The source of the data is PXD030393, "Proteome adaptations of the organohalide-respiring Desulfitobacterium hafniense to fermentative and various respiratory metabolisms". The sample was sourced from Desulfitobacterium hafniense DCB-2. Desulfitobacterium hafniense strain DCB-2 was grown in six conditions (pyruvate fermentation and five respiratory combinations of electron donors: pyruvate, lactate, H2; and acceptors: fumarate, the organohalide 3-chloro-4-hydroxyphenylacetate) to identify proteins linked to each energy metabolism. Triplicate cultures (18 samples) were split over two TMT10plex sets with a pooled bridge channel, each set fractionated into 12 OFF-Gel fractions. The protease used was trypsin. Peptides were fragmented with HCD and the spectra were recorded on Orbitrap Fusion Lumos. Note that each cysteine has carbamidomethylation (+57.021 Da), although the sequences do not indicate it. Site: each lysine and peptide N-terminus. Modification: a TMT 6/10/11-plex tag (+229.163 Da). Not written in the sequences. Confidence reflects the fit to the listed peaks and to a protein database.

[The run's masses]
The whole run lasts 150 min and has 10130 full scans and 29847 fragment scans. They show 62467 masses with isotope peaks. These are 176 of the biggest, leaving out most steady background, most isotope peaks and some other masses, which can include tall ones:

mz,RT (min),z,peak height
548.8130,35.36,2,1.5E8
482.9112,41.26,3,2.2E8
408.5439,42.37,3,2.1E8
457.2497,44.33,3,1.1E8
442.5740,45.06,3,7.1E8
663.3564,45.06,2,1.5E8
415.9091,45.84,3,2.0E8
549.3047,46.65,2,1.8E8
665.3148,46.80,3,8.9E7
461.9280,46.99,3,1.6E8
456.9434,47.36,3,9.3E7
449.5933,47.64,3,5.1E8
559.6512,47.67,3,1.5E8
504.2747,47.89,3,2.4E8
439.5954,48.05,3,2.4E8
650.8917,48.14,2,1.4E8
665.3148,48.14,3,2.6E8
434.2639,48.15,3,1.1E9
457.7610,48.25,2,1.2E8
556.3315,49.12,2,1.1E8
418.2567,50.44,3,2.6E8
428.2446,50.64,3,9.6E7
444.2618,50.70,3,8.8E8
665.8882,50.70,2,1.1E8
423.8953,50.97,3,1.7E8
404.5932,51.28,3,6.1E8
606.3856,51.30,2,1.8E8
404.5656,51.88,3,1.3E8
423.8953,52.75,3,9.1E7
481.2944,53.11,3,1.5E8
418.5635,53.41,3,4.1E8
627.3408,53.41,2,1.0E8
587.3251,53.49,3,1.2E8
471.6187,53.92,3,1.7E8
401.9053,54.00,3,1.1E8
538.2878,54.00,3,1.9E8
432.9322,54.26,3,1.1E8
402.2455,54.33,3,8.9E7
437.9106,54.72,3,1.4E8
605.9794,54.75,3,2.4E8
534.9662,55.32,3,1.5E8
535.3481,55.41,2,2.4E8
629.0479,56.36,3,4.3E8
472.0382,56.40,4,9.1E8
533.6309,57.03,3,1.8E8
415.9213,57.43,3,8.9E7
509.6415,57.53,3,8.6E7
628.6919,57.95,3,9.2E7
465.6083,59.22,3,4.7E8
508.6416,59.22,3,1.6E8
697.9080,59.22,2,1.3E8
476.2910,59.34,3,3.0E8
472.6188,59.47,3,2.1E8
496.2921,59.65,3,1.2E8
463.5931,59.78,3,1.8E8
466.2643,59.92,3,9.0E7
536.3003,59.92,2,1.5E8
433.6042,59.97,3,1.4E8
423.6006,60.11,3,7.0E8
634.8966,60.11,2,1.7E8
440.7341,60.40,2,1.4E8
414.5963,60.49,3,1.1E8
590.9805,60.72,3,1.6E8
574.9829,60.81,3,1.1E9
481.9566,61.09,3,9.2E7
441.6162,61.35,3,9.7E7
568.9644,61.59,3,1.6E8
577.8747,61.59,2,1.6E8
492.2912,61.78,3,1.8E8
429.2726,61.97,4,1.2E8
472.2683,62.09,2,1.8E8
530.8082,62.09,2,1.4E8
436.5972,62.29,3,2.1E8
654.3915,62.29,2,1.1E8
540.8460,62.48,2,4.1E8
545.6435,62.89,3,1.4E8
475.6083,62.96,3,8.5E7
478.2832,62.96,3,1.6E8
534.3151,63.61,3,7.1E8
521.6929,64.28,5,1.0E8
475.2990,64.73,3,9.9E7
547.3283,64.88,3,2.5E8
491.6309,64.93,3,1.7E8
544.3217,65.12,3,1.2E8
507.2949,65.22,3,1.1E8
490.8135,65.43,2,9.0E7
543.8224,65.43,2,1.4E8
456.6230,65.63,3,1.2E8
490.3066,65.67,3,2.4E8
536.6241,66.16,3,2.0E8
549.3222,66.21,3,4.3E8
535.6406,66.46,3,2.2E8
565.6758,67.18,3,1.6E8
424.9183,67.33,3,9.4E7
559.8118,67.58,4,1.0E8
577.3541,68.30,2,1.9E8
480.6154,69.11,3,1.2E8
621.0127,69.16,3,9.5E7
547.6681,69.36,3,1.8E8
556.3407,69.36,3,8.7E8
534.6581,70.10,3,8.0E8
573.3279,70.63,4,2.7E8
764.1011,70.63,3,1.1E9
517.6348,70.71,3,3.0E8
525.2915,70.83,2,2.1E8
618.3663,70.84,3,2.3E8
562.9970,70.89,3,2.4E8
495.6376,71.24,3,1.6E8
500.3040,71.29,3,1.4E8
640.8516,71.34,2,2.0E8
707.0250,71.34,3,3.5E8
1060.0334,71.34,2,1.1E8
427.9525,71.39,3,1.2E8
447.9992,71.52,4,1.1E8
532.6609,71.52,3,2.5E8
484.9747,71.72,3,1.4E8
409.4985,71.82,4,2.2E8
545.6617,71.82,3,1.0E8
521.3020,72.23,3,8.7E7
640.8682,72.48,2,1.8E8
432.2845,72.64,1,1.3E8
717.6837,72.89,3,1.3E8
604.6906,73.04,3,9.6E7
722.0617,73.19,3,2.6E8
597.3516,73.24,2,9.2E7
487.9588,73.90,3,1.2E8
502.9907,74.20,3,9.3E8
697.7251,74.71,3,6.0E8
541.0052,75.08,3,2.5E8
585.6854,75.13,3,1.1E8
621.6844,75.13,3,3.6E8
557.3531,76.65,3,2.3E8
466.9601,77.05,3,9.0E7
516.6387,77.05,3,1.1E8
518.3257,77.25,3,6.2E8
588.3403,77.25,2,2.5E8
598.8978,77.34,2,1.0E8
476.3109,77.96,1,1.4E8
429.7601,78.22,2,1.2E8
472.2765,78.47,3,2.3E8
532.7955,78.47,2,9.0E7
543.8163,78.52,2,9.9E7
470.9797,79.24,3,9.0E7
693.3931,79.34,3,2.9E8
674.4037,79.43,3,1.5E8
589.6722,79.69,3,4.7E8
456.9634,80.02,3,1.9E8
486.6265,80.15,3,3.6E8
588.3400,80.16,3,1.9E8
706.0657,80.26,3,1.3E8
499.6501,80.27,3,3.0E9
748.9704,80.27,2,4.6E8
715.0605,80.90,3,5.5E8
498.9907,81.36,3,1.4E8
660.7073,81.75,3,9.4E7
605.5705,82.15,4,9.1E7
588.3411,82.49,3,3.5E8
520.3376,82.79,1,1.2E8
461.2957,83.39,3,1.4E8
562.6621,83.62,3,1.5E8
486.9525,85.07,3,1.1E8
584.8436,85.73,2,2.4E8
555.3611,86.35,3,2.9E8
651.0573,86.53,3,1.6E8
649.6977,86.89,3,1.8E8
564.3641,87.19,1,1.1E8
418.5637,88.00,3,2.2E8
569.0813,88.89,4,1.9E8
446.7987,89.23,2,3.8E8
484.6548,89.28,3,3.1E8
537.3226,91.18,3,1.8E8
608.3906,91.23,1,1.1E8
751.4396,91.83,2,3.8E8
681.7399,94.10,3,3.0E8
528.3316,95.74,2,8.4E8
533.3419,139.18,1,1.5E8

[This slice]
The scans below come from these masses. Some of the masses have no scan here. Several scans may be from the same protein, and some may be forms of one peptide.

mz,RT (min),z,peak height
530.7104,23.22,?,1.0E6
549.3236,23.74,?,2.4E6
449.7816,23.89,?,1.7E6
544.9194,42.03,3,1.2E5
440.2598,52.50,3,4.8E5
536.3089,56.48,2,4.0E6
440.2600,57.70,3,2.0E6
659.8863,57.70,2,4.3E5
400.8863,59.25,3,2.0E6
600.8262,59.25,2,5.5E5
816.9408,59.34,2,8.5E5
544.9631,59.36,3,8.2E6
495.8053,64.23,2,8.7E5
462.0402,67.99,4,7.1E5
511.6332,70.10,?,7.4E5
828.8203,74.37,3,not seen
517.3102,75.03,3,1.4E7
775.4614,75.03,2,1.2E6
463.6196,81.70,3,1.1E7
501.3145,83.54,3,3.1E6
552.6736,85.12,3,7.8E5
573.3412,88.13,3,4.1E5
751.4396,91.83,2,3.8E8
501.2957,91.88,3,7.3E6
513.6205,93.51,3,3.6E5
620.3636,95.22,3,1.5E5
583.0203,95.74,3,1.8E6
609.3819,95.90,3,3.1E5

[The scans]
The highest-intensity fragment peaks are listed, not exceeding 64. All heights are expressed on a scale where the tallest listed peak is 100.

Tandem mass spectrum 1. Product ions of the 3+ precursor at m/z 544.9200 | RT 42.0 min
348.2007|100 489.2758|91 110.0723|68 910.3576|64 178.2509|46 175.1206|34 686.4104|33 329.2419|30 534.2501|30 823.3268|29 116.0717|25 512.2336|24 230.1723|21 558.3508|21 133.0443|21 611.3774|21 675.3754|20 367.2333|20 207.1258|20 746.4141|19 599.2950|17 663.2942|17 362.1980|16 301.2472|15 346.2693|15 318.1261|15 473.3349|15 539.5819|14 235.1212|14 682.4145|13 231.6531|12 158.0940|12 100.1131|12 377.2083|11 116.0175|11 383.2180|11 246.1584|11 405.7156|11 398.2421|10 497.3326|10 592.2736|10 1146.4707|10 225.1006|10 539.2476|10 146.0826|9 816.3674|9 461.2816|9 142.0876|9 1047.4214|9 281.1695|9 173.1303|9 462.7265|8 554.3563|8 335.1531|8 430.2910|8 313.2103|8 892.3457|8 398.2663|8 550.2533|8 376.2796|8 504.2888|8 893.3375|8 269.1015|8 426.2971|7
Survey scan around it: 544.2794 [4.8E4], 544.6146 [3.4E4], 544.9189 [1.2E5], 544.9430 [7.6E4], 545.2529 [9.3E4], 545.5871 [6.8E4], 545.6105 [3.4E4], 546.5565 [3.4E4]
Marked peaks: y1 +R = 175.1206, y2 +C = 335.1531, y4 +AQ = 534.2501, y5 +E = 663.2942, y6 +C = 823.3268, y7 +S = 910.3576, y8 +H = 1047.4214, b1 +V = 329.2419, b2 +C = 489.2758, b4 2+ +PH = 362.1980, b5 2+ +S = 405.7156, b7 2+ +CE = 550.2533, y1-NH3 = 158.0940, y2-NH3 = 318.1261, y7-H2O = 892.3457, y7-NH3 = 893.3375, a1 = 301.2472, a2 = 461.2816, parent-NH3 3+ = 539.2476, internal-PH-CO = 207.1258, internal-HS = 225.1006, internal-PH = 235.1212, H immonium = 110.0723, C(cam) immonium = 133.0443, intact tag = 230.1723, parent-NH3 3+ 13C = 539.5819
Peptide matches:
1. VCPHSCEAQCR [0.99]

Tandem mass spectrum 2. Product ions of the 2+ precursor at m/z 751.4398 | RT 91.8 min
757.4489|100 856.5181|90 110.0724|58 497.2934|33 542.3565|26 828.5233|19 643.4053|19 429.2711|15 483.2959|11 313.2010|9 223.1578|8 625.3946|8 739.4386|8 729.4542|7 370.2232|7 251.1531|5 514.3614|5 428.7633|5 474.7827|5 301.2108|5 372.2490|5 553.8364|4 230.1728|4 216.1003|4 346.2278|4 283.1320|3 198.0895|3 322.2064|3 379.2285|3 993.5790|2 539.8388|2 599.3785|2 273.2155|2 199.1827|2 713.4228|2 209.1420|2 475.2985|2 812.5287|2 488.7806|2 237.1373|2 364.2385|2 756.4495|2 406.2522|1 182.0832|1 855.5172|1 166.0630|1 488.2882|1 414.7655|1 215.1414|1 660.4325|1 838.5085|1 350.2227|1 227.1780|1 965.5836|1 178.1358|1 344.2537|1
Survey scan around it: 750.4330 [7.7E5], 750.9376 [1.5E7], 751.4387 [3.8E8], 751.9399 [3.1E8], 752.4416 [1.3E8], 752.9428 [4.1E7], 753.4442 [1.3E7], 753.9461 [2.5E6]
Marked peaks: y1 +Y = 182.0832, y2 +T = 283.1320, b1 +A = 301.2108, b2 +A = 372.2490, b3 +G = 429.2711, b4 +I = 542.3565, b5 +T = 643.4053, b6 +N = 757.4489, b7 +V = 856.5181, b8 +H = 993.5790, b8 2+ = 497.2934, b9 2+ +I = 553.8364, b5-H2O = 625.3946, b6-H2O = 739.4386, b7-H2O = 838.5085, b8-H2O 2+ = 488.2882, b8-NH3 2+ = 488.7806, a1 = 273.2155, a2 = 344.2537, a4 = 514.3614, a6 = 729.4542, a7 = 828.5233, a8 = 965.5836, internal-TN-H2O = 198.0895, internal-II-CO = 199.1827, internal-VH-CO = 209.1420, internal-IT = 215.1414, internal-TN = 216.1003, internal-HI-CO = 223.1578, internal-II = 227.1780, internal-VH = 237.1373, internal-HI = 251.1531, internal-VHI = 350.2227, internal-HII = 364.2385, H immonium = 110.0724, intact tag = 230.1728
Peptide matches:
1. AAGITNVHIITY [0.99]

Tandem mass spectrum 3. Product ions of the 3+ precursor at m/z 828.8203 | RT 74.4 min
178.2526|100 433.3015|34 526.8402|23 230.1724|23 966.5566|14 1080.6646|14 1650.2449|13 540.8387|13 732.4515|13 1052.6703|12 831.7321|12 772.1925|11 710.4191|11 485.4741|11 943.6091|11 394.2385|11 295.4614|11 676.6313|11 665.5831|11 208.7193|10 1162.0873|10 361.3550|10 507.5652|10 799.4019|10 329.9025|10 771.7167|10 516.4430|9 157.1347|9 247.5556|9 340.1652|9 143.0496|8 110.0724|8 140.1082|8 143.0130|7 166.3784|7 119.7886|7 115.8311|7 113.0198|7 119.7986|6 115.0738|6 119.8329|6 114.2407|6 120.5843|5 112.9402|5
Marked peaks: y2 +GK = 433.3015, y5 +AID = 732.4515, y7 +YA = 966.5566, b4 = 943.6091, b5 +H = 1080.6646, b5 2+ = 540.8387, b9 2+ = 710.4191, a5 = 1052.6703, internal-PGQG = 340.1652, H immonium = 110.0724, intact tag = 230.1724
Peptide matches:
1. LKENHPGQGVYAAIDGK [0.90]

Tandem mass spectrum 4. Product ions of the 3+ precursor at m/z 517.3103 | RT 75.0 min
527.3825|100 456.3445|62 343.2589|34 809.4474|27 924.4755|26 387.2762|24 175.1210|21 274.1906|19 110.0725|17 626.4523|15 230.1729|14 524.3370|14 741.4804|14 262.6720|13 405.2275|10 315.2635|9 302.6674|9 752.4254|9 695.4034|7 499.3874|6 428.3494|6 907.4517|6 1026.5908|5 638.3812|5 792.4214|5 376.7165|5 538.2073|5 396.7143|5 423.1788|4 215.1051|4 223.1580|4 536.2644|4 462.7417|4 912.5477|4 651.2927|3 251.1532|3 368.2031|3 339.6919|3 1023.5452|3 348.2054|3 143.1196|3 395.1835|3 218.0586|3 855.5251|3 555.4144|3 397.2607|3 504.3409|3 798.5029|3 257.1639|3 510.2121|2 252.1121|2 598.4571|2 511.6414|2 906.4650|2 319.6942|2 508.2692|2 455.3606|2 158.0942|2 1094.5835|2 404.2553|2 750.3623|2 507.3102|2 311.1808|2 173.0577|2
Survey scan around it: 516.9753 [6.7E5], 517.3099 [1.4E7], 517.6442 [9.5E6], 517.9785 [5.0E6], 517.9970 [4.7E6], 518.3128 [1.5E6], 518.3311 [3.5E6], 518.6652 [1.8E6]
Marked peaks: y1 +R = 175.1210, y2 +V = 274.1906, y3 +I = 387.2762, y4 +H = 524.3370, y4 2+ = 262.6720, y5 +N = 638.3812, y5 2+ = 319.6942, y6 +G = 695.4034, y6 2+ = 348.2054, y7 +G = 752.4254, y7 2+ = 376.7165, y8 +G = 809.4474, y8 2+ = 405.2275, y9 +D = 924.4755, y9 2+ = 462.7417, y10 +V = 1023.5452, y11 +A = 1094.5835, b1 +L = 343.2589, b2 +I = 456.3445, b3 +A = 527.3825, b4 +V = 626.4523, b5 +D = 741.4804, b6 +G = 798.5029, b7 +G = 855.5251, b8 +G = 912.5477, b9 +N = 1026.5908, y1-NH3 = 158.0942, y2-NH3 = 257.1639, y4-NH3 = 507.3102, y5-NH3 2+ = 311.1808, y6-NH3 2+ = 339.6919, y7-NH3 2+ = 368.2031, y8-NH3 = 792.4214, y8-NH3 2+ = 396.7143, y9-H2O = 906.4650, y9-NH3 = 907.4517, a1 = 315.2635, a2 = 428.3494, a3 = 499.3874, a4 = 598.4571, parent-NH3 3+ = 511.6414, internal-DG = 173.0577, internal-VD = 215.1051, internal-HI-CO = 223.1580, internal-HI = 251.1532, internal-NH = 252.1121, H immonium = 110.0725, intact tag = 230.1729
Peptide matches:
1. LIAVDGGGNHIVR [0.99]

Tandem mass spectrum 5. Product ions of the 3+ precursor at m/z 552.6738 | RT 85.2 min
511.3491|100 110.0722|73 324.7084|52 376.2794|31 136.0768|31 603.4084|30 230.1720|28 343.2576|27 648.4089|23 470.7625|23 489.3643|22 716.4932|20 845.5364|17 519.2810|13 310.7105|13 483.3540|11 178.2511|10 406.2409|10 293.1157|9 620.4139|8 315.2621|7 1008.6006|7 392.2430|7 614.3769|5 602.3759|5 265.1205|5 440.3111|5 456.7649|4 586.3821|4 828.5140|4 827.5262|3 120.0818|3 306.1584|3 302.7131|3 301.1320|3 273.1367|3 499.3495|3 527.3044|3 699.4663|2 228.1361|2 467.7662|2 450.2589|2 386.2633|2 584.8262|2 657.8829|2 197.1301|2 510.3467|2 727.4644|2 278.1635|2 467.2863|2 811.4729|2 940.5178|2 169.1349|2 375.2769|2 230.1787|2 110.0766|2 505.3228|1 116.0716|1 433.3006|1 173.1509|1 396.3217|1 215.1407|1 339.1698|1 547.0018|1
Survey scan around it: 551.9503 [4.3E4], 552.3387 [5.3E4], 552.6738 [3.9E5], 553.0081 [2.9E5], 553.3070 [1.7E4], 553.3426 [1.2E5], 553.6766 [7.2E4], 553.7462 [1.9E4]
Marked peaks: y1 +K = 376.2794, y2 +L = 489.3643, y3 +N = 603.4084, y4 +L = 716.4932, y5 +E = 845.5364, y6 +Y = 1008.6006, b1 +I = 343.2576, b2 +P = 440.3111, b3 +A = 511.3491, b4 +H = 648.4089, b4 2+ = 324.7084, b5 +Y = 811.4729, b5 2+ = 406.2409, b6 +E = 940.5178, b6 2+ = 470.7625, b7 2+ +L = 527.3044, y3-NH3 = 586.3821, y4-NH3 = 699.4663, y5-H2O = 827.5262, y5-NH3 = 828.5140, a1 = 315.2621, a3 = 483.3540, a4 = 620.4139, parent-NH3 3+ = 547.0018, internal-LN = 228.1361, internal-YE-CO = 265.1205, internal-HY-CO = 273.1367, internal-YE = 293.1157, internal-HY = 301.1320, internal-PAH = 306.1584, H immonium = 110.0722, Y immonium = 136.0768, intact tag = 230.1720
Peptide matches:
1. IPAHYELNLK [0.99]

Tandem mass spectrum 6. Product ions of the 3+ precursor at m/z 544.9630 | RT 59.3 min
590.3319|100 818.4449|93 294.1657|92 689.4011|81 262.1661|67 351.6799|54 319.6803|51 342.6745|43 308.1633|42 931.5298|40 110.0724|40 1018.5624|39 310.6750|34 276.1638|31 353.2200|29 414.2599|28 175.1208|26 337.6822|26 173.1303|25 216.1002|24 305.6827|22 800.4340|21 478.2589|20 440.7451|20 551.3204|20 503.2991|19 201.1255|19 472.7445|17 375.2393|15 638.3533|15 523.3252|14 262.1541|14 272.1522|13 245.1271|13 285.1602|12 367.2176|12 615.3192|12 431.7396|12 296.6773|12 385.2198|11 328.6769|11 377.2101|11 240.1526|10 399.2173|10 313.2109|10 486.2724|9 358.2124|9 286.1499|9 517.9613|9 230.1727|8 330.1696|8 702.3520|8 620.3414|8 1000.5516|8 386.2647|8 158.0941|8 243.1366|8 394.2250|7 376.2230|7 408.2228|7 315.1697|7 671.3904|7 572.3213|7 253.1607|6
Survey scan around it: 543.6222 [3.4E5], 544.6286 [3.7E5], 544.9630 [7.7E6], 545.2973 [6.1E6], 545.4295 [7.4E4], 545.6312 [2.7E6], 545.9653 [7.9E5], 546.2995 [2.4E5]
Marked peaks: y1 +R = 175.1208, y2 +S = 262.1541, y3 +I = 375.2393, y4 +Q = 503.2991, y5 +S = 590.3319, y6 +V = 689.4011, y7 +E = 818.4449, y8 +L = 931.5298, y9 +S = 1018.5624, b1 +M[Oxidation] = 377.2101, b2 +T = 478.2589, b3 +H = 615.3192, b3 2+ = 308.1633, b4 +S = 702.3520, b4 2+ = 351.6799, b5 2+ +L = 408.2228, b6 2+ +E = 472.7445, y1-NH3 = 158.0941, y2-NH3 = 245.1271, y3-NH3 = 358.2124, y4-NH3 = 486.2724, y5-H2O = 572.3213, y6-H2O = 671.3904, y7-H2O = 800.4340, y9-H2O = 1000.5516, b2-CH4SO = 414.2599, b3-CH4SO = 551.3204, b4-CH4SO = 638.3533, b4-H2O 2+ = 342.6745, b5-H2O 2+ = 399.2173, internal-SL-CO = 173.1303, internal-SL = 201.1255, internal-SQ = 216.1002, internal-LE = 243.1366, internal-VSQ = 315.1697, internal-SLE = 330.1696, H immonium = 110.0724, intact tag = 230.1727
Peptide matches:
1. M[Oxidation]THSLEVSQISR [0.99]

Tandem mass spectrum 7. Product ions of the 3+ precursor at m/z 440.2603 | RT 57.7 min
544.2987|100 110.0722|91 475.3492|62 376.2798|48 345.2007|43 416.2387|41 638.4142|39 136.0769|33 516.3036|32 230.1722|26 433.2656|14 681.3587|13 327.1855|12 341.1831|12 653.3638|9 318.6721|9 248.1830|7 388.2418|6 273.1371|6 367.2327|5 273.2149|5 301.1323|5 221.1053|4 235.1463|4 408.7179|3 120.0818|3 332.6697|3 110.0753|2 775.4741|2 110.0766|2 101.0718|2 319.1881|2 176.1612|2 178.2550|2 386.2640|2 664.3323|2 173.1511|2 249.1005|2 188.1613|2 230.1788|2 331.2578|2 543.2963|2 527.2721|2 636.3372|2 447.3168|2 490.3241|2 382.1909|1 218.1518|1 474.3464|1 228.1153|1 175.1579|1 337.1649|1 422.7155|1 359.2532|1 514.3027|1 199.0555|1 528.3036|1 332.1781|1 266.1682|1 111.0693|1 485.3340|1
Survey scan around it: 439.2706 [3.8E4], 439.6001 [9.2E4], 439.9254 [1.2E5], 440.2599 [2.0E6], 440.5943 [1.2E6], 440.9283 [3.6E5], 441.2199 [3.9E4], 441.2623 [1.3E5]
Marked peaks: y1 +K = 376.2798, y2 +V = 475.3492, y3 +Y = 638.4142, y4 +H = 775.4741, y4 2+ = 388.2418, b1 +N[Deamidated] = 345.2007, b2 +A = 416.2387, b3 +Q = 544.2987, b4 +H = 681.3587, b4 2+ = 341.1831, b5 2+ +Y = 422.7155, y1-NH3 = 359.2532, b3-NH3 = 527.2721, b4-NH3 = 664.3323, b4-H2O 2+ = 332.1781, b4-NH3 2+ = 332.6697, a3 = 516.3036, a4 = 653.3638, internal-HY-CO = 273.1371, internal-HY = 301.1323, internal-AQH = 337.1649, Q immonium = 101.0718, H immonium = 110.0722, Y immonium = 136.0769, intact tag = 230.1722
Peptide matches:
1. N[Deamidated]AQHYVK [0.99]

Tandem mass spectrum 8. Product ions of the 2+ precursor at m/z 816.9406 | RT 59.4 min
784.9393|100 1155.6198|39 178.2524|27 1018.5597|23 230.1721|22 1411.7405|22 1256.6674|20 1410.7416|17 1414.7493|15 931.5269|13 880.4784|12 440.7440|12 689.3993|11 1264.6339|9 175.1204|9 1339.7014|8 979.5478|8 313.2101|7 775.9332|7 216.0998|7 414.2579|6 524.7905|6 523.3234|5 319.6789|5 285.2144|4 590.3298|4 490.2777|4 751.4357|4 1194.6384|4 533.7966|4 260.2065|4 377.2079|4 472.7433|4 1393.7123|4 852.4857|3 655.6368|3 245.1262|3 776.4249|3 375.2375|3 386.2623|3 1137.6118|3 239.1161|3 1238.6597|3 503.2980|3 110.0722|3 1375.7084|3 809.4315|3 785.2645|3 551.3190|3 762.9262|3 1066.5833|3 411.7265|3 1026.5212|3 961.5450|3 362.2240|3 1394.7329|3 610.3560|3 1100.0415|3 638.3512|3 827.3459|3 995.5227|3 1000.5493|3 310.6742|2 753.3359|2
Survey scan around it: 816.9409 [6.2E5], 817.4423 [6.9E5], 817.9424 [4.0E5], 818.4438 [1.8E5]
Same neutral mass as scan 6, at another charge and at about the same time. Recurring here: that scan's b6 2+, y1, y3, y4, y5, y6, y8 and y9.
Marked peaks: y1 +R = 175.1204, y3 +IS = 375.2375, y4 +Q = 503.2980, y5 +S = 590.3298, y6 +V = 689.3993, y8 +LE = 931.5269, y9 +S = 1018.5597, y10 +H = 1155.6198, y11 +T = 1256.6674, b1 +M[Oxidation] = 377.2079, b6 2+ = 472.7433, y2-NH3 = 245.1262, y9-H2O = 1000.5493, y10-H2O = 1137.6118, y11-H2O = 1238.6597, b2-CH4SO = 414.2579, b3-CH4SO = 551.3190, b4-CH4SO = 638.3512, b5-CH4SO = 751.4357, b6-CH4SO = 880.4784, b7-CH4SO = 979.5478, b8-CH4SO = 1066.5833, b9-CH4SO = 1194.6384, parent-CH4SO 2+ = 784.9393, H immonium = 110.0722, intact tag = 230.1721
Peptide matches:
1. M[Oxidation]THSLEVSQISR [0.99]

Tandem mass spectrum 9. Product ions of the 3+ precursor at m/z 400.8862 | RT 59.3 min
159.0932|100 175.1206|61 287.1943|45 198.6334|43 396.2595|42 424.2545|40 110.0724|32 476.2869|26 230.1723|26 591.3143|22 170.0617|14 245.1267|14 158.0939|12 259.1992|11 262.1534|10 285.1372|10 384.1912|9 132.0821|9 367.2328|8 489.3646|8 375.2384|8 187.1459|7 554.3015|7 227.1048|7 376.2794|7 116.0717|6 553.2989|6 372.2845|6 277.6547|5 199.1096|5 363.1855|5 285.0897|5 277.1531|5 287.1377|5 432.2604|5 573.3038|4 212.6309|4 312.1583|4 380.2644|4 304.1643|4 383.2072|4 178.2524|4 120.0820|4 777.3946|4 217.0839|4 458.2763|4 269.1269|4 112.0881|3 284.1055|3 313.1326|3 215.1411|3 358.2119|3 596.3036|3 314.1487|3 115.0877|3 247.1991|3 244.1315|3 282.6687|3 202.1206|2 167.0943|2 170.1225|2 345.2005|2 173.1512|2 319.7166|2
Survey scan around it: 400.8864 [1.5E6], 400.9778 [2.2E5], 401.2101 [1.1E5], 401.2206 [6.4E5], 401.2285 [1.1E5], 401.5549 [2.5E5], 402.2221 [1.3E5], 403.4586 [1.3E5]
Marked peaks: y1 +R = 175.1206, y2 +S = 262.1534, y3 +L = 375.2384, y4 +T = 476.2869, y5 +D = 591.3143, y6 +W = 777.3946, b1 +G = 287.1943, b2 +H = 424.2545, b2 2+ = 212.6309, b4 2+ +WD = 363.1855, y1-NH3 = 158.0939, y2-NH3 = 245.1267, y3-NH3 = 358.2119, y4-H2O = 458.2763, y5-H2O = 573.3038, a1 = 259.1992, a2 = 396.2595, internal-TL-CO = 187.1459, internal-TL = 215.1411, internal-DT = 217.0839, H immonium = 110.0724, R-NH3 immonium = 112.0881, W immonium = 159.0932, intact tag = 230.1723
Peptide matches:
1. GHWDTLSR [0.99]

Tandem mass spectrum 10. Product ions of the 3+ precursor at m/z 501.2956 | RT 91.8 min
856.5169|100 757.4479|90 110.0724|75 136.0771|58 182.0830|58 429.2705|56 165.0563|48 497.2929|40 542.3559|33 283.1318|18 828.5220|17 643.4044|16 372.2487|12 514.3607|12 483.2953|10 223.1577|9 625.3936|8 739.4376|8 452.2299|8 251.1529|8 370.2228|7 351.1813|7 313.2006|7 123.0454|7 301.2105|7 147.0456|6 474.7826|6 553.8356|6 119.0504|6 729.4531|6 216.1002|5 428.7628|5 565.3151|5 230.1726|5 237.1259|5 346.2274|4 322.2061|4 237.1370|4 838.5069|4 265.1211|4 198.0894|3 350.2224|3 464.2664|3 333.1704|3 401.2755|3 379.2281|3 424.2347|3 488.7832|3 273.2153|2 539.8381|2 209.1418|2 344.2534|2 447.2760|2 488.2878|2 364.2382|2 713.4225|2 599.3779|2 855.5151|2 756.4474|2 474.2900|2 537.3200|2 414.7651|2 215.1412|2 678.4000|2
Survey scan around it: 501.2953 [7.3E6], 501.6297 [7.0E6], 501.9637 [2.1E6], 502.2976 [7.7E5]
Same neutral mass as scan 2, in a different charge state and at about the same time. The peaks in common include scan 2's b4, b5, b6, b7, b8 2+, b9 2+, y1 and y2.
Marked peaks: y1 +Y = 182.0830, y2 +T = 283.1318, b1 +A = 301.2105, b2 +A = 372.2487, b3 +G = 429.2705, b4 +I = 542.3559, b5 +T = 643.4044, b6 +N = 757.4479, b7 +V = 856.5169, b8 2+ +H = 497.2929, b9 2+ +I = 553.8356, y2-H2O = 265.1211, b5-H2O = 625.3936, b6-H2O = 739.4376, b7-H2O = 838.5069, b8-H2O 2+ = 488.2878, b8-NH3 2+ = 488.7832, a1 = 273.2153, a2 = 344.2534, a3 = 401.2755, a4 = 514.3607, a6 = 729.4531, a7 = 828.5220, internal-TN-H2O = 198.0894, internal-VH-CO = 209.1418, internal-IT = 215.1412, internal-TN = 216.1002, internal-HI-CO = 223.1577, internal-VH = 237.1370, internal-HI = 251.1529, internal-VHI = 350.2224, internal-NVH = 351.1813, internal-HII = 364.2382, internal-TNVH = 452.2299, internal-NVHI = 464.2664, H immonium = 110.0724, Y immonium = 136.0771, intact tag = 230.1726
Peptide matches:
1. AAGITNVHIITY [0.99]

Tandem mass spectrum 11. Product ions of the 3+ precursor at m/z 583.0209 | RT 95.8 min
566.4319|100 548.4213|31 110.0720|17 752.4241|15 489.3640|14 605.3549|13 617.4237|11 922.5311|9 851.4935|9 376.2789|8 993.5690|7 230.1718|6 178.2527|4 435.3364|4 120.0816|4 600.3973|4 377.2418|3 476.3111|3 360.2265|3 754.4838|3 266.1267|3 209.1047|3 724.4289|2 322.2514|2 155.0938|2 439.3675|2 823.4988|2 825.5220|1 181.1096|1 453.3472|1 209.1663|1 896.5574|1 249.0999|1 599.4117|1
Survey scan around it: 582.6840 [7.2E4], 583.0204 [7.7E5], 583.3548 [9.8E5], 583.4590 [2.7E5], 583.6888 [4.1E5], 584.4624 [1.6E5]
Marked peaks: y1 +K = 376.2789, y2 +L = 489.3640, y3 +Q = 617.4237, y4 +H = 754.4838, y5 +A = 825.5220, y6 +A = 896.5574, b1 +F = 377.2418, b2 +V = 476.3111, b3 +E = 605.3549, b4 +F = 752.4241, b5 +V = 851.4935, b6 +A = 922.5311, b7 +A = 993.5690, y3-H2O = 599.4117, y3-NH3 = 600.3973, a4 = 724.4289, a5 = 823.4988, internal-AH-CO = 181.1096, internal-AH = 209.1047, internal-HQ = 266.1267, H immonium = 110.0720, F immonium = 120.0816, intact tag = 230.1718
Peptide matches:
1. FVEFVAAHQLK [0.99]

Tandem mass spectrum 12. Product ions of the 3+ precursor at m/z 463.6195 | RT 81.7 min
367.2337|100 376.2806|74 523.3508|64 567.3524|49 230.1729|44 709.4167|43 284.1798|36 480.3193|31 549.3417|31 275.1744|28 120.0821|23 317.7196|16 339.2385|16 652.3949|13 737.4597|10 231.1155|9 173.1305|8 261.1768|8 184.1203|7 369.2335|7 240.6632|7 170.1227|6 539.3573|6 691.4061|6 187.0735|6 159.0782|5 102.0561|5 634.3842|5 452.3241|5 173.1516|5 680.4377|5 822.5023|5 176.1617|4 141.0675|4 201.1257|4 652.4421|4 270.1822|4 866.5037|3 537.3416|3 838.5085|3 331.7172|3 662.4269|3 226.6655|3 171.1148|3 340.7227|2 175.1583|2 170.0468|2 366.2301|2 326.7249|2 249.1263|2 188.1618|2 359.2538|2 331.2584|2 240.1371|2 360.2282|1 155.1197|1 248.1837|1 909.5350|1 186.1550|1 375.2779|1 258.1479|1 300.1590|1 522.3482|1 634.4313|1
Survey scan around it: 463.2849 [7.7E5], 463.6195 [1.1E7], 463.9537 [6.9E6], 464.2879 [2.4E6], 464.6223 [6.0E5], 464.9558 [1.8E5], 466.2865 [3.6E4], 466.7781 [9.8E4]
Marked peaks: -
Peptide matches: unidentified

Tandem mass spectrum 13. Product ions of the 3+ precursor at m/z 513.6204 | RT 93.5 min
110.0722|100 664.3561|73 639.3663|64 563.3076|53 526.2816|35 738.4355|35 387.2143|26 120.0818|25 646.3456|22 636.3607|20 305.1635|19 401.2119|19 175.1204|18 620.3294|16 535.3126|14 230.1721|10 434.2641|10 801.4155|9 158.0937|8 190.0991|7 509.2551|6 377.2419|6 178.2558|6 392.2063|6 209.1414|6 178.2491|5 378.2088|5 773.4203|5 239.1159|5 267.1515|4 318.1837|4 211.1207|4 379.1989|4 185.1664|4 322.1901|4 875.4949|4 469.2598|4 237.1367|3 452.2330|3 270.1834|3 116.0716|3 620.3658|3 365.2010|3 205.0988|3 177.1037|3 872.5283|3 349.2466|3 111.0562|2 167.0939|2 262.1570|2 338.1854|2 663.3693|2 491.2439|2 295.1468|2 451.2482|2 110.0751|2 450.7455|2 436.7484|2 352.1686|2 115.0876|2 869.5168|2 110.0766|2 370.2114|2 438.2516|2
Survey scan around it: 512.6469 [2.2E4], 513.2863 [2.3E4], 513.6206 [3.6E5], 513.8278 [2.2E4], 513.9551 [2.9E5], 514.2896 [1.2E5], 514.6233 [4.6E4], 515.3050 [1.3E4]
Marked peaks: y1 +R = 175.1204, y2 +F = 322.1901, y3 +F = 469.2598, y4 +G = 526.2816, y5 +I = 639.3663, y6 +V = 738.4355, y7 +H = 875.4949, y7 2+ = 438.2516, b1 +F = 377.2419, b2 +G = 434.2641, b3 +E = 563.3076, b4 +T = 664.3561, b5 +H = 801.4155, b5 2+ = 401.2119, b6 2+ +V = 450.7455, y1-NH3 = 158.0937, y2-NH3 = 305.1635, y3-H2O = 451.2482, y3-NH3 = 452.2330, y4-NH3 = 509.2551, b4-H2O = 646.3456, b5-H2O 2+ = 392.2063, a1 = 349.2466, a3 = 535.3126, a4 = 636.3607, a5 = 773.4203, internal-GF-CO = 177.1037, internal-GF = 205.0988, internal-HV-CO = 209.1414, internal-TH-CO = 211.1207, internal-HV = 237.1367, internal-TH = 239.1159, internal-FF-CO = 267.1515, internal-VIG = 270.1834, internal-FF = 295.1468, internal-IGF = 318.1837, internal-THV = 338.1854, internal-GFF = 352.1686, H immonium = 110.0722, F immonium = 120.0818, intact tag = 230.1721
Peptide matches:
1. FGETHVIGFFR [0.99]

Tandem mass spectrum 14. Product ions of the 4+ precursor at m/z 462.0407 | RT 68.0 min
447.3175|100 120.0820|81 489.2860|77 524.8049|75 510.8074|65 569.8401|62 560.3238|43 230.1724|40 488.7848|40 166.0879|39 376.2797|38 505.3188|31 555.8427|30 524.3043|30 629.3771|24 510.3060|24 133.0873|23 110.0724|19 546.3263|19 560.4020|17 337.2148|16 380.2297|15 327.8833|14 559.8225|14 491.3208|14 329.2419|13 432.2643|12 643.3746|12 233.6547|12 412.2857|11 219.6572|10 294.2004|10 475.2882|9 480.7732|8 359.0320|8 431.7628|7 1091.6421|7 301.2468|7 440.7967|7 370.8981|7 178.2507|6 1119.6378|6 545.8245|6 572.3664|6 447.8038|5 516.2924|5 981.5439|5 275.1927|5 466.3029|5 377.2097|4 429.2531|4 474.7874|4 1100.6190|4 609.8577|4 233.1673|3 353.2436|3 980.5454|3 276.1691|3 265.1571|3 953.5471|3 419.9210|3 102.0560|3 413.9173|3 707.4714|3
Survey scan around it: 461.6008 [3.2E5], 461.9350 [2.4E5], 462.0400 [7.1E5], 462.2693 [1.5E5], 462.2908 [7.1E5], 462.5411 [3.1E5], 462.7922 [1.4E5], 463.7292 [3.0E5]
Marked peaks: y1 +K = 376.2797, y2 +A = 447.3175, y3 +I = 560.4020, y4 +F = 707.4714, b1 +V = 329.2419, b2 +H = 466.3029, b2 2+ = 233.6547, b3 2+ +K = 412.2857, b3 3+ = 275.1927, b4 2+ +G = 440.7967, b4 3+ = 294.2004, b5 2+ +E = 505.3188, b5 3+ = 337.2148, b6 2+ +E = 569.8401, b6 3+ = 380.2297, b7 2+ +F = 643.3746, b7 3+ = 429.2531, a1 = 301.2468, E immonium = 102.0560, H immonium = 110.0724, F immonium = 120.0820, intact tag = 230.1724
Peptide matches:
1. VHKGEEFIAK [0.99]

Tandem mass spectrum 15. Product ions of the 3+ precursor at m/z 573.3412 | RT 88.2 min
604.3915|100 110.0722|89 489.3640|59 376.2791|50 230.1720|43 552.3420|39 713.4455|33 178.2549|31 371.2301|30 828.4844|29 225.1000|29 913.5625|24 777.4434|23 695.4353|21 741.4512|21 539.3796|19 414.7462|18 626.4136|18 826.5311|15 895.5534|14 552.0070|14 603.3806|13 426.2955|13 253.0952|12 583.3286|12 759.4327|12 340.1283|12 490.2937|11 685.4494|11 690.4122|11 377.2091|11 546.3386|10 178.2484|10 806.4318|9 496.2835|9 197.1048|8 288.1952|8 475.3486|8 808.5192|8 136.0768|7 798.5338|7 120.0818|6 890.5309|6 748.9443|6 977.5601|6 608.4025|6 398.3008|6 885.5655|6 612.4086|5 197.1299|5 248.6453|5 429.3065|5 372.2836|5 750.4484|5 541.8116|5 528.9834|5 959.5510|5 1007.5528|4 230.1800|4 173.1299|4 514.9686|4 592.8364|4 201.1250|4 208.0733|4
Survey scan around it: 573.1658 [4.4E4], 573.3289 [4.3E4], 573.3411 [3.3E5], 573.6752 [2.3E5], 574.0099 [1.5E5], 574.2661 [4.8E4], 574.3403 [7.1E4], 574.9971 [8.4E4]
Marked peaks: y1 +K = 376.2791, y2 +L = 489.3640, y3 +D = 604.3915, y4 +H = 741.4512, y4 2+ = 371.2301, y5 +S = 828.4844, y5 2+ = 414.7462, b1 +M[Oxidation] = 377.2091, b2 +L = 490.2937, b3 +I = 603.3806, b4 +S = 690.4122, b5 +S = 777.4434, b6 +I = 890.5309, b7 +S = 977.5601, b2-CH4SO = 426.2955, b3-CH4SO = 539.3796, b4-CH4SO = 626.4136, b5-CH4SO = 713.4455, b5-H2O = 759.4327, b6-CH4SO = 826.5311, b7-CH4SO = 913.5625, b7-H2O = 959.5510, parent-CH4SO 3+ = 552.0070, internal-IS-CO = 173.1299, internal-SH-CO = 197.1048, internal-IS = 201.1250, internal-SH = 225.1000, internal-HD = 253.0952, internal-SHD = 340.1283, H immonium = 110.0722, intact tag = 230.1720
Peptide matches:
1. M[Oxidation]LISSISHDLK [0.99]

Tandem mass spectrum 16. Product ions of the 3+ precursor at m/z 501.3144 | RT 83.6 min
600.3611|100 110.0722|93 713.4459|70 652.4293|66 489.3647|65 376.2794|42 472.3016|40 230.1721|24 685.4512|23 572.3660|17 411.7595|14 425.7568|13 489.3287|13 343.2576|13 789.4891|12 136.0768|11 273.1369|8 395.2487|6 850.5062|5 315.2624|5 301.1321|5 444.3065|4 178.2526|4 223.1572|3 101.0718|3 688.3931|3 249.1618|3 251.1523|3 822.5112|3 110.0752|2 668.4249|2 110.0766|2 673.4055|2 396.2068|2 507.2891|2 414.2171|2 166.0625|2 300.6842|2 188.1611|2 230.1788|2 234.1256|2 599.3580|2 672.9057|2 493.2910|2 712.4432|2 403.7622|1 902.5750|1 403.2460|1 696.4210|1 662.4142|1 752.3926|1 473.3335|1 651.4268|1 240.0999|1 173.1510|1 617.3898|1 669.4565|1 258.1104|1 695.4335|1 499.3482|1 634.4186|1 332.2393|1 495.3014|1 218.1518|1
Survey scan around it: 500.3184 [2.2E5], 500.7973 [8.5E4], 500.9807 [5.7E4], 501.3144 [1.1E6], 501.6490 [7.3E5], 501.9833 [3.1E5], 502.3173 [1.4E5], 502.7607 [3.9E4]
Marked peaks: y1 +K = 376.2794, y2 +L = 489.3647, y3 +Y = 652.4293, y4 +H = 789.4891, y4 2+ = 395.2487, y5 +L = 902.5750, b1 +L = 343.2576, b2 +E = 472.3016, b3 +Q = 600.3611, b4 +L = 713.4459, b5 +H = 850.5062, b5 2+ = 425.7568, b6 2+ +Y = 507.2891, y3-H2O = 634.4186, b4-H2O = 695.4335, b4-NH3 = 696.4210, a1 = 315.2624, a2 = 444.3065, a3 = 572.3660, a4 = 685.4512, a5 = 822.5112, internal-LH-CO = 223.1572, internal-EQ-H2O = 240.0999, internal-LH = 251.1523, internal-EQ = 258.1104, internal-HY-CO = 273.1369, internal-HY = 301.1321, internal-LHY = 414.2171, Q immonium = 101.0718, H immonium = 110.0722, Y immonium = 136.0768, intact tag = 230.1721
Peptide matches:
1. LEQLHYLK [0.99]

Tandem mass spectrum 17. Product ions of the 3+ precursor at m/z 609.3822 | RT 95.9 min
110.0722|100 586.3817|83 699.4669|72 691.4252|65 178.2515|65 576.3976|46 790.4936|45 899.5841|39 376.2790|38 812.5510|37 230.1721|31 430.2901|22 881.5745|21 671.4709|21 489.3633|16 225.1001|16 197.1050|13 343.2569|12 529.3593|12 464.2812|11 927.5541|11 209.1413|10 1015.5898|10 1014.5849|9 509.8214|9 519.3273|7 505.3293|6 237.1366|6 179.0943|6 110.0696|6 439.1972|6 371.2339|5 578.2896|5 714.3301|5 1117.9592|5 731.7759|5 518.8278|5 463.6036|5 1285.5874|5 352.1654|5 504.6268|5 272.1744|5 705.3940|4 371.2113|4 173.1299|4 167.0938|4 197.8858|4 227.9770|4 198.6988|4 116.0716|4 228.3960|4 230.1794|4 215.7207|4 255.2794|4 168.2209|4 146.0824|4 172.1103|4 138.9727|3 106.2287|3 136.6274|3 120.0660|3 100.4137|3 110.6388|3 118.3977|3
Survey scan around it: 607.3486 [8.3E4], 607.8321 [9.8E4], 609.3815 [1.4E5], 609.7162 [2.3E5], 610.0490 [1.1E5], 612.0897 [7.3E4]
Marked peaks: y1 +K = 376.2790, y2 +I = 489.3633, y3 +S = 576.3976, y4 +D = 691.4252, y5 +V = 790.4936, y6 +H = 927.5541, y6 2+ = 464.2812, y7 +S = 1014.5849, b1 +L = 343.2569, b2 +S = 430.2901, b3 +V = 529.3593, b4 +G = 586.3817, b5 +I = 699.4669, b6 +I = 812.5510, b7 +S = 899.5841, b8 2+ +H = 518.8278, b7-H2O = 881.5745, b8-H2O 2+ = 509.8214, a5 = 671.4709, internal-SH-CO = 197.1050, internal-HV-CO = 209.1413, internal-SH = 225.1001, internal-HV = 237.1366, internal-HVD = 352.1654, internal-GIIS = 371.2339, internal-SHVD = 439.1972, H immonium = 110.0722, intact tag = 230.1721, y7 13C = 1015.5898
Peptide matches:
1. LSVGIISHVDSIK [0.99]

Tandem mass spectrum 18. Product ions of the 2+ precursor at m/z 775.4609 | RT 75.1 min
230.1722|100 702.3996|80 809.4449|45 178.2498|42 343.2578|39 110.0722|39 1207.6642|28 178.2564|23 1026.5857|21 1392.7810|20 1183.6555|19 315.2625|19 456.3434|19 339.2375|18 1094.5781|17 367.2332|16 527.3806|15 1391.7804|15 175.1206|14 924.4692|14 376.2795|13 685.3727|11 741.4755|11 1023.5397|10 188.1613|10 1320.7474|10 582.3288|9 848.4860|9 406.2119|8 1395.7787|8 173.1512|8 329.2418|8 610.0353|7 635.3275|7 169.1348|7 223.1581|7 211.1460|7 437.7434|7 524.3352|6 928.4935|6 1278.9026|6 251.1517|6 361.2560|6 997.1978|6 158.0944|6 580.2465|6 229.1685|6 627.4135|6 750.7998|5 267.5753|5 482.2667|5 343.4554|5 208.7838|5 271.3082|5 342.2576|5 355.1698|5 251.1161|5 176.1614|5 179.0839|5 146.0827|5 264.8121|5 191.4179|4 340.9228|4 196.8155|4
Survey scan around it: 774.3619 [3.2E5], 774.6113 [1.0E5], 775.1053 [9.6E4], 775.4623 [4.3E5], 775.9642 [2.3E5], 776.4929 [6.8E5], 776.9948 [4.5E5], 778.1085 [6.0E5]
Same neutral mass as scan 4, at another charge and at about the same time. Recurring here: scan 4's b5, b9, y1, y4, y8, y9, y10 and y11.
Marked peaks: y1 +R = 175.1206, y4 +HIV = 524.3352, y8 = 809.4449, y9 +D = 924.4692, y10 +V = 1023.5397, y11 +A = 1094.5781, y12 +I = 1207.6642, b1 +L = 343.2578, b2 +I = 456.3434, b3 +A = 527.3806, b5 +VD = 741.4755, b9 = 1026.5857, b10 2+ +H = 582.3288, y1-NH3 = 158.0944, a1 = 315.2625, H immonium = 110.0722, intact tag = 230.1722
Peptide matches:
1. LIAVDGGGNHIVR [0.99]

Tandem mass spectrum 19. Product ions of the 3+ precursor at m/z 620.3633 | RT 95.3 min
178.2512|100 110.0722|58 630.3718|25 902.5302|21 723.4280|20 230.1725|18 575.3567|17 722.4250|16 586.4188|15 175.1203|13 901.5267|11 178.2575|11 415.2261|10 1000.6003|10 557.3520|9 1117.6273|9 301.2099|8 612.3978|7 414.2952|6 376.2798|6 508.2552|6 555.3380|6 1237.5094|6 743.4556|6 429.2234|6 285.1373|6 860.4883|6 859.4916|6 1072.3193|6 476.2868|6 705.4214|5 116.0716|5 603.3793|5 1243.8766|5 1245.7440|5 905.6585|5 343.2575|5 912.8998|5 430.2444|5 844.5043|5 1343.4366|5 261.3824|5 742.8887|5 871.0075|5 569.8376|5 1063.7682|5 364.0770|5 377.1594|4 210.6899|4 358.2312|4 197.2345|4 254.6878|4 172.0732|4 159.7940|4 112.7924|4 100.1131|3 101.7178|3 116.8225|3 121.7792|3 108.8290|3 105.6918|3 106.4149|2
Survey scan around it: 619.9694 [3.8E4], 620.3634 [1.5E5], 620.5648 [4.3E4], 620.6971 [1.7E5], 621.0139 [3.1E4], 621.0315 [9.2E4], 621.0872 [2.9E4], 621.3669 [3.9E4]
Marked peaks: y1 +R = 175.1203, y4 +TIS = 476.2868, y5 +V = 575.3567, y6 +F = 722.4250, y7 +H = 859.4916, y7 2+ = 430.2444, b1 +A = 301.2099, b2 +I = 414.2952, b4 +SE = 630.3718, b5 +I = 743.4556, b6 +T = 844.5043, b7 +G = 901.5267, b8 +V = 1000.6003, H immonium = 110.0722, intact tag = 230.1725, y7 13C = 860.4883
Peptide matches:
1. AISEITGVHFVTISR [0.99]

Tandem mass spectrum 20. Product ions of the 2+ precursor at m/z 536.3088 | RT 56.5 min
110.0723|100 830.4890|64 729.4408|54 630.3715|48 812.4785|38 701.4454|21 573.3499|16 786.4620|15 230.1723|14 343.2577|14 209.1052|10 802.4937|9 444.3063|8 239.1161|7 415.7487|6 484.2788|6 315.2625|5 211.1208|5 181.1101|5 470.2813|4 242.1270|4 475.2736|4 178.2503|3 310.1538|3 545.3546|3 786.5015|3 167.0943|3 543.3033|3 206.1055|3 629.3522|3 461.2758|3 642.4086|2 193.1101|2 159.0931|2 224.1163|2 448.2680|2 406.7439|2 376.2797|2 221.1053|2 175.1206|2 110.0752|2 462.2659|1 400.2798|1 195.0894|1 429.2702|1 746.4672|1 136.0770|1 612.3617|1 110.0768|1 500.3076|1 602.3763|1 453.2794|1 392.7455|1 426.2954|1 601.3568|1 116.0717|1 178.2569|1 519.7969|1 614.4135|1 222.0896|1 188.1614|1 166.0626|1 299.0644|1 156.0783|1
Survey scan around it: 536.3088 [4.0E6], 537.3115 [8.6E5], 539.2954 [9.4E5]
Marked peaks: -
Peptide matches: not identified

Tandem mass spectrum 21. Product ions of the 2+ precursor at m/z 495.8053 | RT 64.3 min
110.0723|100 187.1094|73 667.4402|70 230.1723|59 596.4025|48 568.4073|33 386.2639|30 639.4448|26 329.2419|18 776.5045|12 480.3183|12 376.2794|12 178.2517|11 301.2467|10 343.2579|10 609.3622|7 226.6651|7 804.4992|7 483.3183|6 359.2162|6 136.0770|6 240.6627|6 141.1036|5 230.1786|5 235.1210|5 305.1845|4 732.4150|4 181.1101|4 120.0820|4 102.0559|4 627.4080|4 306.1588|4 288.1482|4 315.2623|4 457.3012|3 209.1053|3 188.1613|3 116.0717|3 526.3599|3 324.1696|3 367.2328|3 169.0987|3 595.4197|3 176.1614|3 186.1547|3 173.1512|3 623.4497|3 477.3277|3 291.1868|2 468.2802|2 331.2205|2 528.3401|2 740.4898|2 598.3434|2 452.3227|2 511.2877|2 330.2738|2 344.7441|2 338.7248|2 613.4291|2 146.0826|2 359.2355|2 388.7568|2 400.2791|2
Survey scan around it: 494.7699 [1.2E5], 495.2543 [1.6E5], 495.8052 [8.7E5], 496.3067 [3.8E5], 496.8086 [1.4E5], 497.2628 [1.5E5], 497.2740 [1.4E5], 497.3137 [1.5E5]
Marked peaks: y2 +PA = 187.1094, y3 +H = 324.1696, b1 +V = 329.2419, b2 +G = 386.2639, b3 +P = 483.3183, b4 +I = 596.4025, b5 +A = 667.4402, b6 +H = 804.4992, y2-H2O = 169.0987, y3-H2O = 306.1588, a1 = 301.2467, a4 = 568.4073, a5 = 639.4448, a6 = 776.5045, internal-AH-CO = 181.1101, internal-AH = 209.1053, internal-HP = 235.1210, H immonium = 110.0723, intact tag = 230.1723
Peptide matches:
1. VGPIAHPA [0.98]

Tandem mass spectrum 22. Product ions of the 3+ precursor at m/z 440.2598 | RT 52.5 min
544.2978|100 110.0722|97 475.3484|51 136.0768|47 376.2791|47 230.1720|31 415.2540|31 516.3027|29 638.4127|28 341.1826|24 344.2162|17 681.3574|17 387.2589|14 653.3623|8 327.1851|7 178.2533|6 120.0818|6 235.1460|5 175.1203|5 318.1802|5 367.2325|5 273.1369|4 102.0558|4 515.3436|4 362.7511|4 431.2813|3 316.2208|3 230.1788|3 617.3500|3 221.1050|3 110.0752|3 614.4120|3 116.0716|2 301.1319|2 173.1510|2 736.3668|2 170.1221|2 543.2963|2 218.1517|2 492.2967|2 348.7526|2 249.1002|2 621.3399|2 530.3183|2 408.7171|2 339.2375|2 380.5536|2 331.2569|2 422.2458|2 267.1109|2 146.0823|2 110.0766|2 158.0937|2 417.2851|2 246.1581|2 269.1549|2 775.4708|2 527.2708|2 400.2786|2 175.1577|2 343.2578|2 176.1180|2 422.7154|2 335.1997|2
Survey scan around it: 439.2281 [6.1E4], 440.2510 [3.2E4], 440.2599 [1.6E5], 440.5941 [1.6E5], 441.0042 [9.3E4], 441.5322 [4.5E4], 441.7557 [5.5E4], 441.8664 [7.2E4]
The same precursor as scan 7, but 5 min earlier. A modification may sit on another residue here, which would move the fragments between the two sites. Shared peaks include that scan's b3, b4, b4 2+, b5 2+, y1, y2, y3 and y4.
Marked peaks: y1 +K = 376.2791, y2 +V = 475.3484, y3 +Y = 638.4127, y4 +H = 775.4708, b1 +N = 344.2162, b2 +A = 415.2540, b3 +Q[Deamidated] = 544.2978, b4 +H = 681.3574, b4 2+ = 341.1826, b5 2+ +Y = 422.7154, b3-NH3 = 527.2708, a1 = 316.2208, a2 = 387.2589, a3 = 516.3027, a4 = 653.3623, internal-Q[Deamidated]H = 267.1109, internal-HY-CO = 273.1369, internal-HY = 301.1319, H immonium = 110.0722, Y immonium = 136.0768, intact tag = 230.1720
Peptide matches:
1. NAQ[Deamidated]HYVK [0.99]

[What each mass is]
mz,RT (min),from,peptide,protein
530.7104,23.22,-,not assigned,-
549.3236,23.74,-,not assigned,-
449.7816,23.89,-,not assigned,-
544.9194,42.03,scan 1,VCPHSCEAQCR,"Hydrogenase, Fe-only (B8FRF9)"
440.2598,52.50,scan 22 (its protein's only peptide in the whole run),NAQ[Deamidated]HYVK,Periplasmic solute binding protein (B8FYU8) (rests on one peptide)
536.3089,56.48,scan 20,not assigned,-
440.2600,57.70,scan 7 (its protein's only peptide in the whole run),N[Deamidated]AQHYVK,Periplasmic solute binding protein (B8FYU8) (rests on one peptide)
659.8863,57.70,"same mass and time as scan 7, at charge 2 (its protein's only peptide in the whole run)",N[Deamidated]AQHYVK,Periplasmic solute binding protein (B8FYU8) (rests on one peptide)
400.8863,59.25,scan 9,GHWDTLSR,Nudix hydrolase domain-containing protein (B8FRS9)
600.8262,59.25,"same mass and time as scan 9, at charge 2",GHWDTLSR,Nudix hydrolase domain-containing protein (B8FRS9)
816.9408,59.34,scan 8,M[Oxidation]THSLEVSQISR,Deoxyguanosinetriphosphate triphosphohydrolase (B8FTY4)
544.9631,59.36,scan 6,M[Oxidation]THSLEVSQISR,Deoxyguanosinetriphosphate triphosphohydrolase (B8FTY4)
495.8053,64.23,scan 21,VGPIAHPA,Cys-tRNA(Pro)/Cys-tRNA(Cys) deacylase (B8G0D7)
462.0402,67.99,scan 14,VHKGEEFIAK,Nuclease SbcCD subunit C (B8FW38)
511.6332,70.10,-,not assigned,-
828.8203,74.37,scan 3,LKENHPGQGVYAAIDGK,"Hydrogenase, Fe-only (B8FRF9)"
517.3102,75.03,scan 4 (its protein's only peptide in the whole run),LIAVDGGGNHIVR,Thiamine diphosphokinase (B8FS69) (rests on one peptide)
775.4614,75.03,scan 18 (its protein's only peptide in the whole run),LIAVDGGGNHIVR,Thiamine diphosphokinase (B8FS69) (rests on one peptide)
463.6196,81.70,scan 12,not assigned,-
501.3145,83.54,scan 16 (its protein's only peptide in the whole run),LEQLHYLK,"Transcriptional regulator, LysR family (B8FRG0) (rests on one peptide)"
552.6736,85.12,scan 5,IPAHYELNLK,Cys-tRNA(Pro)/Cys-tRNA(Cys) deacylase (B8G0D7)
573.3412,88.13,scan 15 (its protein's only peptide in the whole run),M[Oxidation]LISSISHDLK,histidine kinase (B8FYM0) (rests on one peptide)
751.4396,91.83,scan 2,AAGITNVHIITY,4-phytase (B8G1Z7)
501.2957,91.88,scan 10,AAGITNVHIITY,4-phytase (B8G1Z7)
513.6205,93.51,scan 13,FGETHVIGFFR,Nudix hydrolase domain-containing protein (B8FRS9)
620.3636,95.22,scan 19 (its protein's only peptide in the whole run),AISEITGVHFVTISR,"Transcriptional regulator, Crp/Fnr family (B8FVY7) (rests on one peptide)"
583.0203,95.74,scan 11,FVEFVAAHQLK,Nuclease SbcCD subunit C (B8FW38)
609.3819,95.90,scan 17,LSVGIISHVDSIK,Nuclease SbcCD subunit C (B8FW38)

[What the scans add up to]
- Scans 1 and 3: 2 peptides of Hydrogenase, Fe-only (Dhaf_2037, B8FRF9). These scans cover residues 155-165 and 1115-1131 of its 1150 residues.
- Scans 5 and 21: 2 peptides of Cys-tRNA(Pro)/Cys-tRNA(Cys) deacylase (Dhaf_4879, B8G0D7). These scans cover residues 67-76 and 155-162 of its 162 residues.
- Scans 9 and 13: 2 peptides of Nudix hydrolase domain-containing protein (Dhaf_3823, B8FRS9). These scans cover residues 170-177 and 369-379 of its 479 residues.
- Scans 11, 14 and 17: 3 peptides of Nuclease SbcCD subunit C (Dhaf_0760, B8FW38). These scans cover residues 389-398, 1012-1022 and 1127-1139 of its 1165 residues.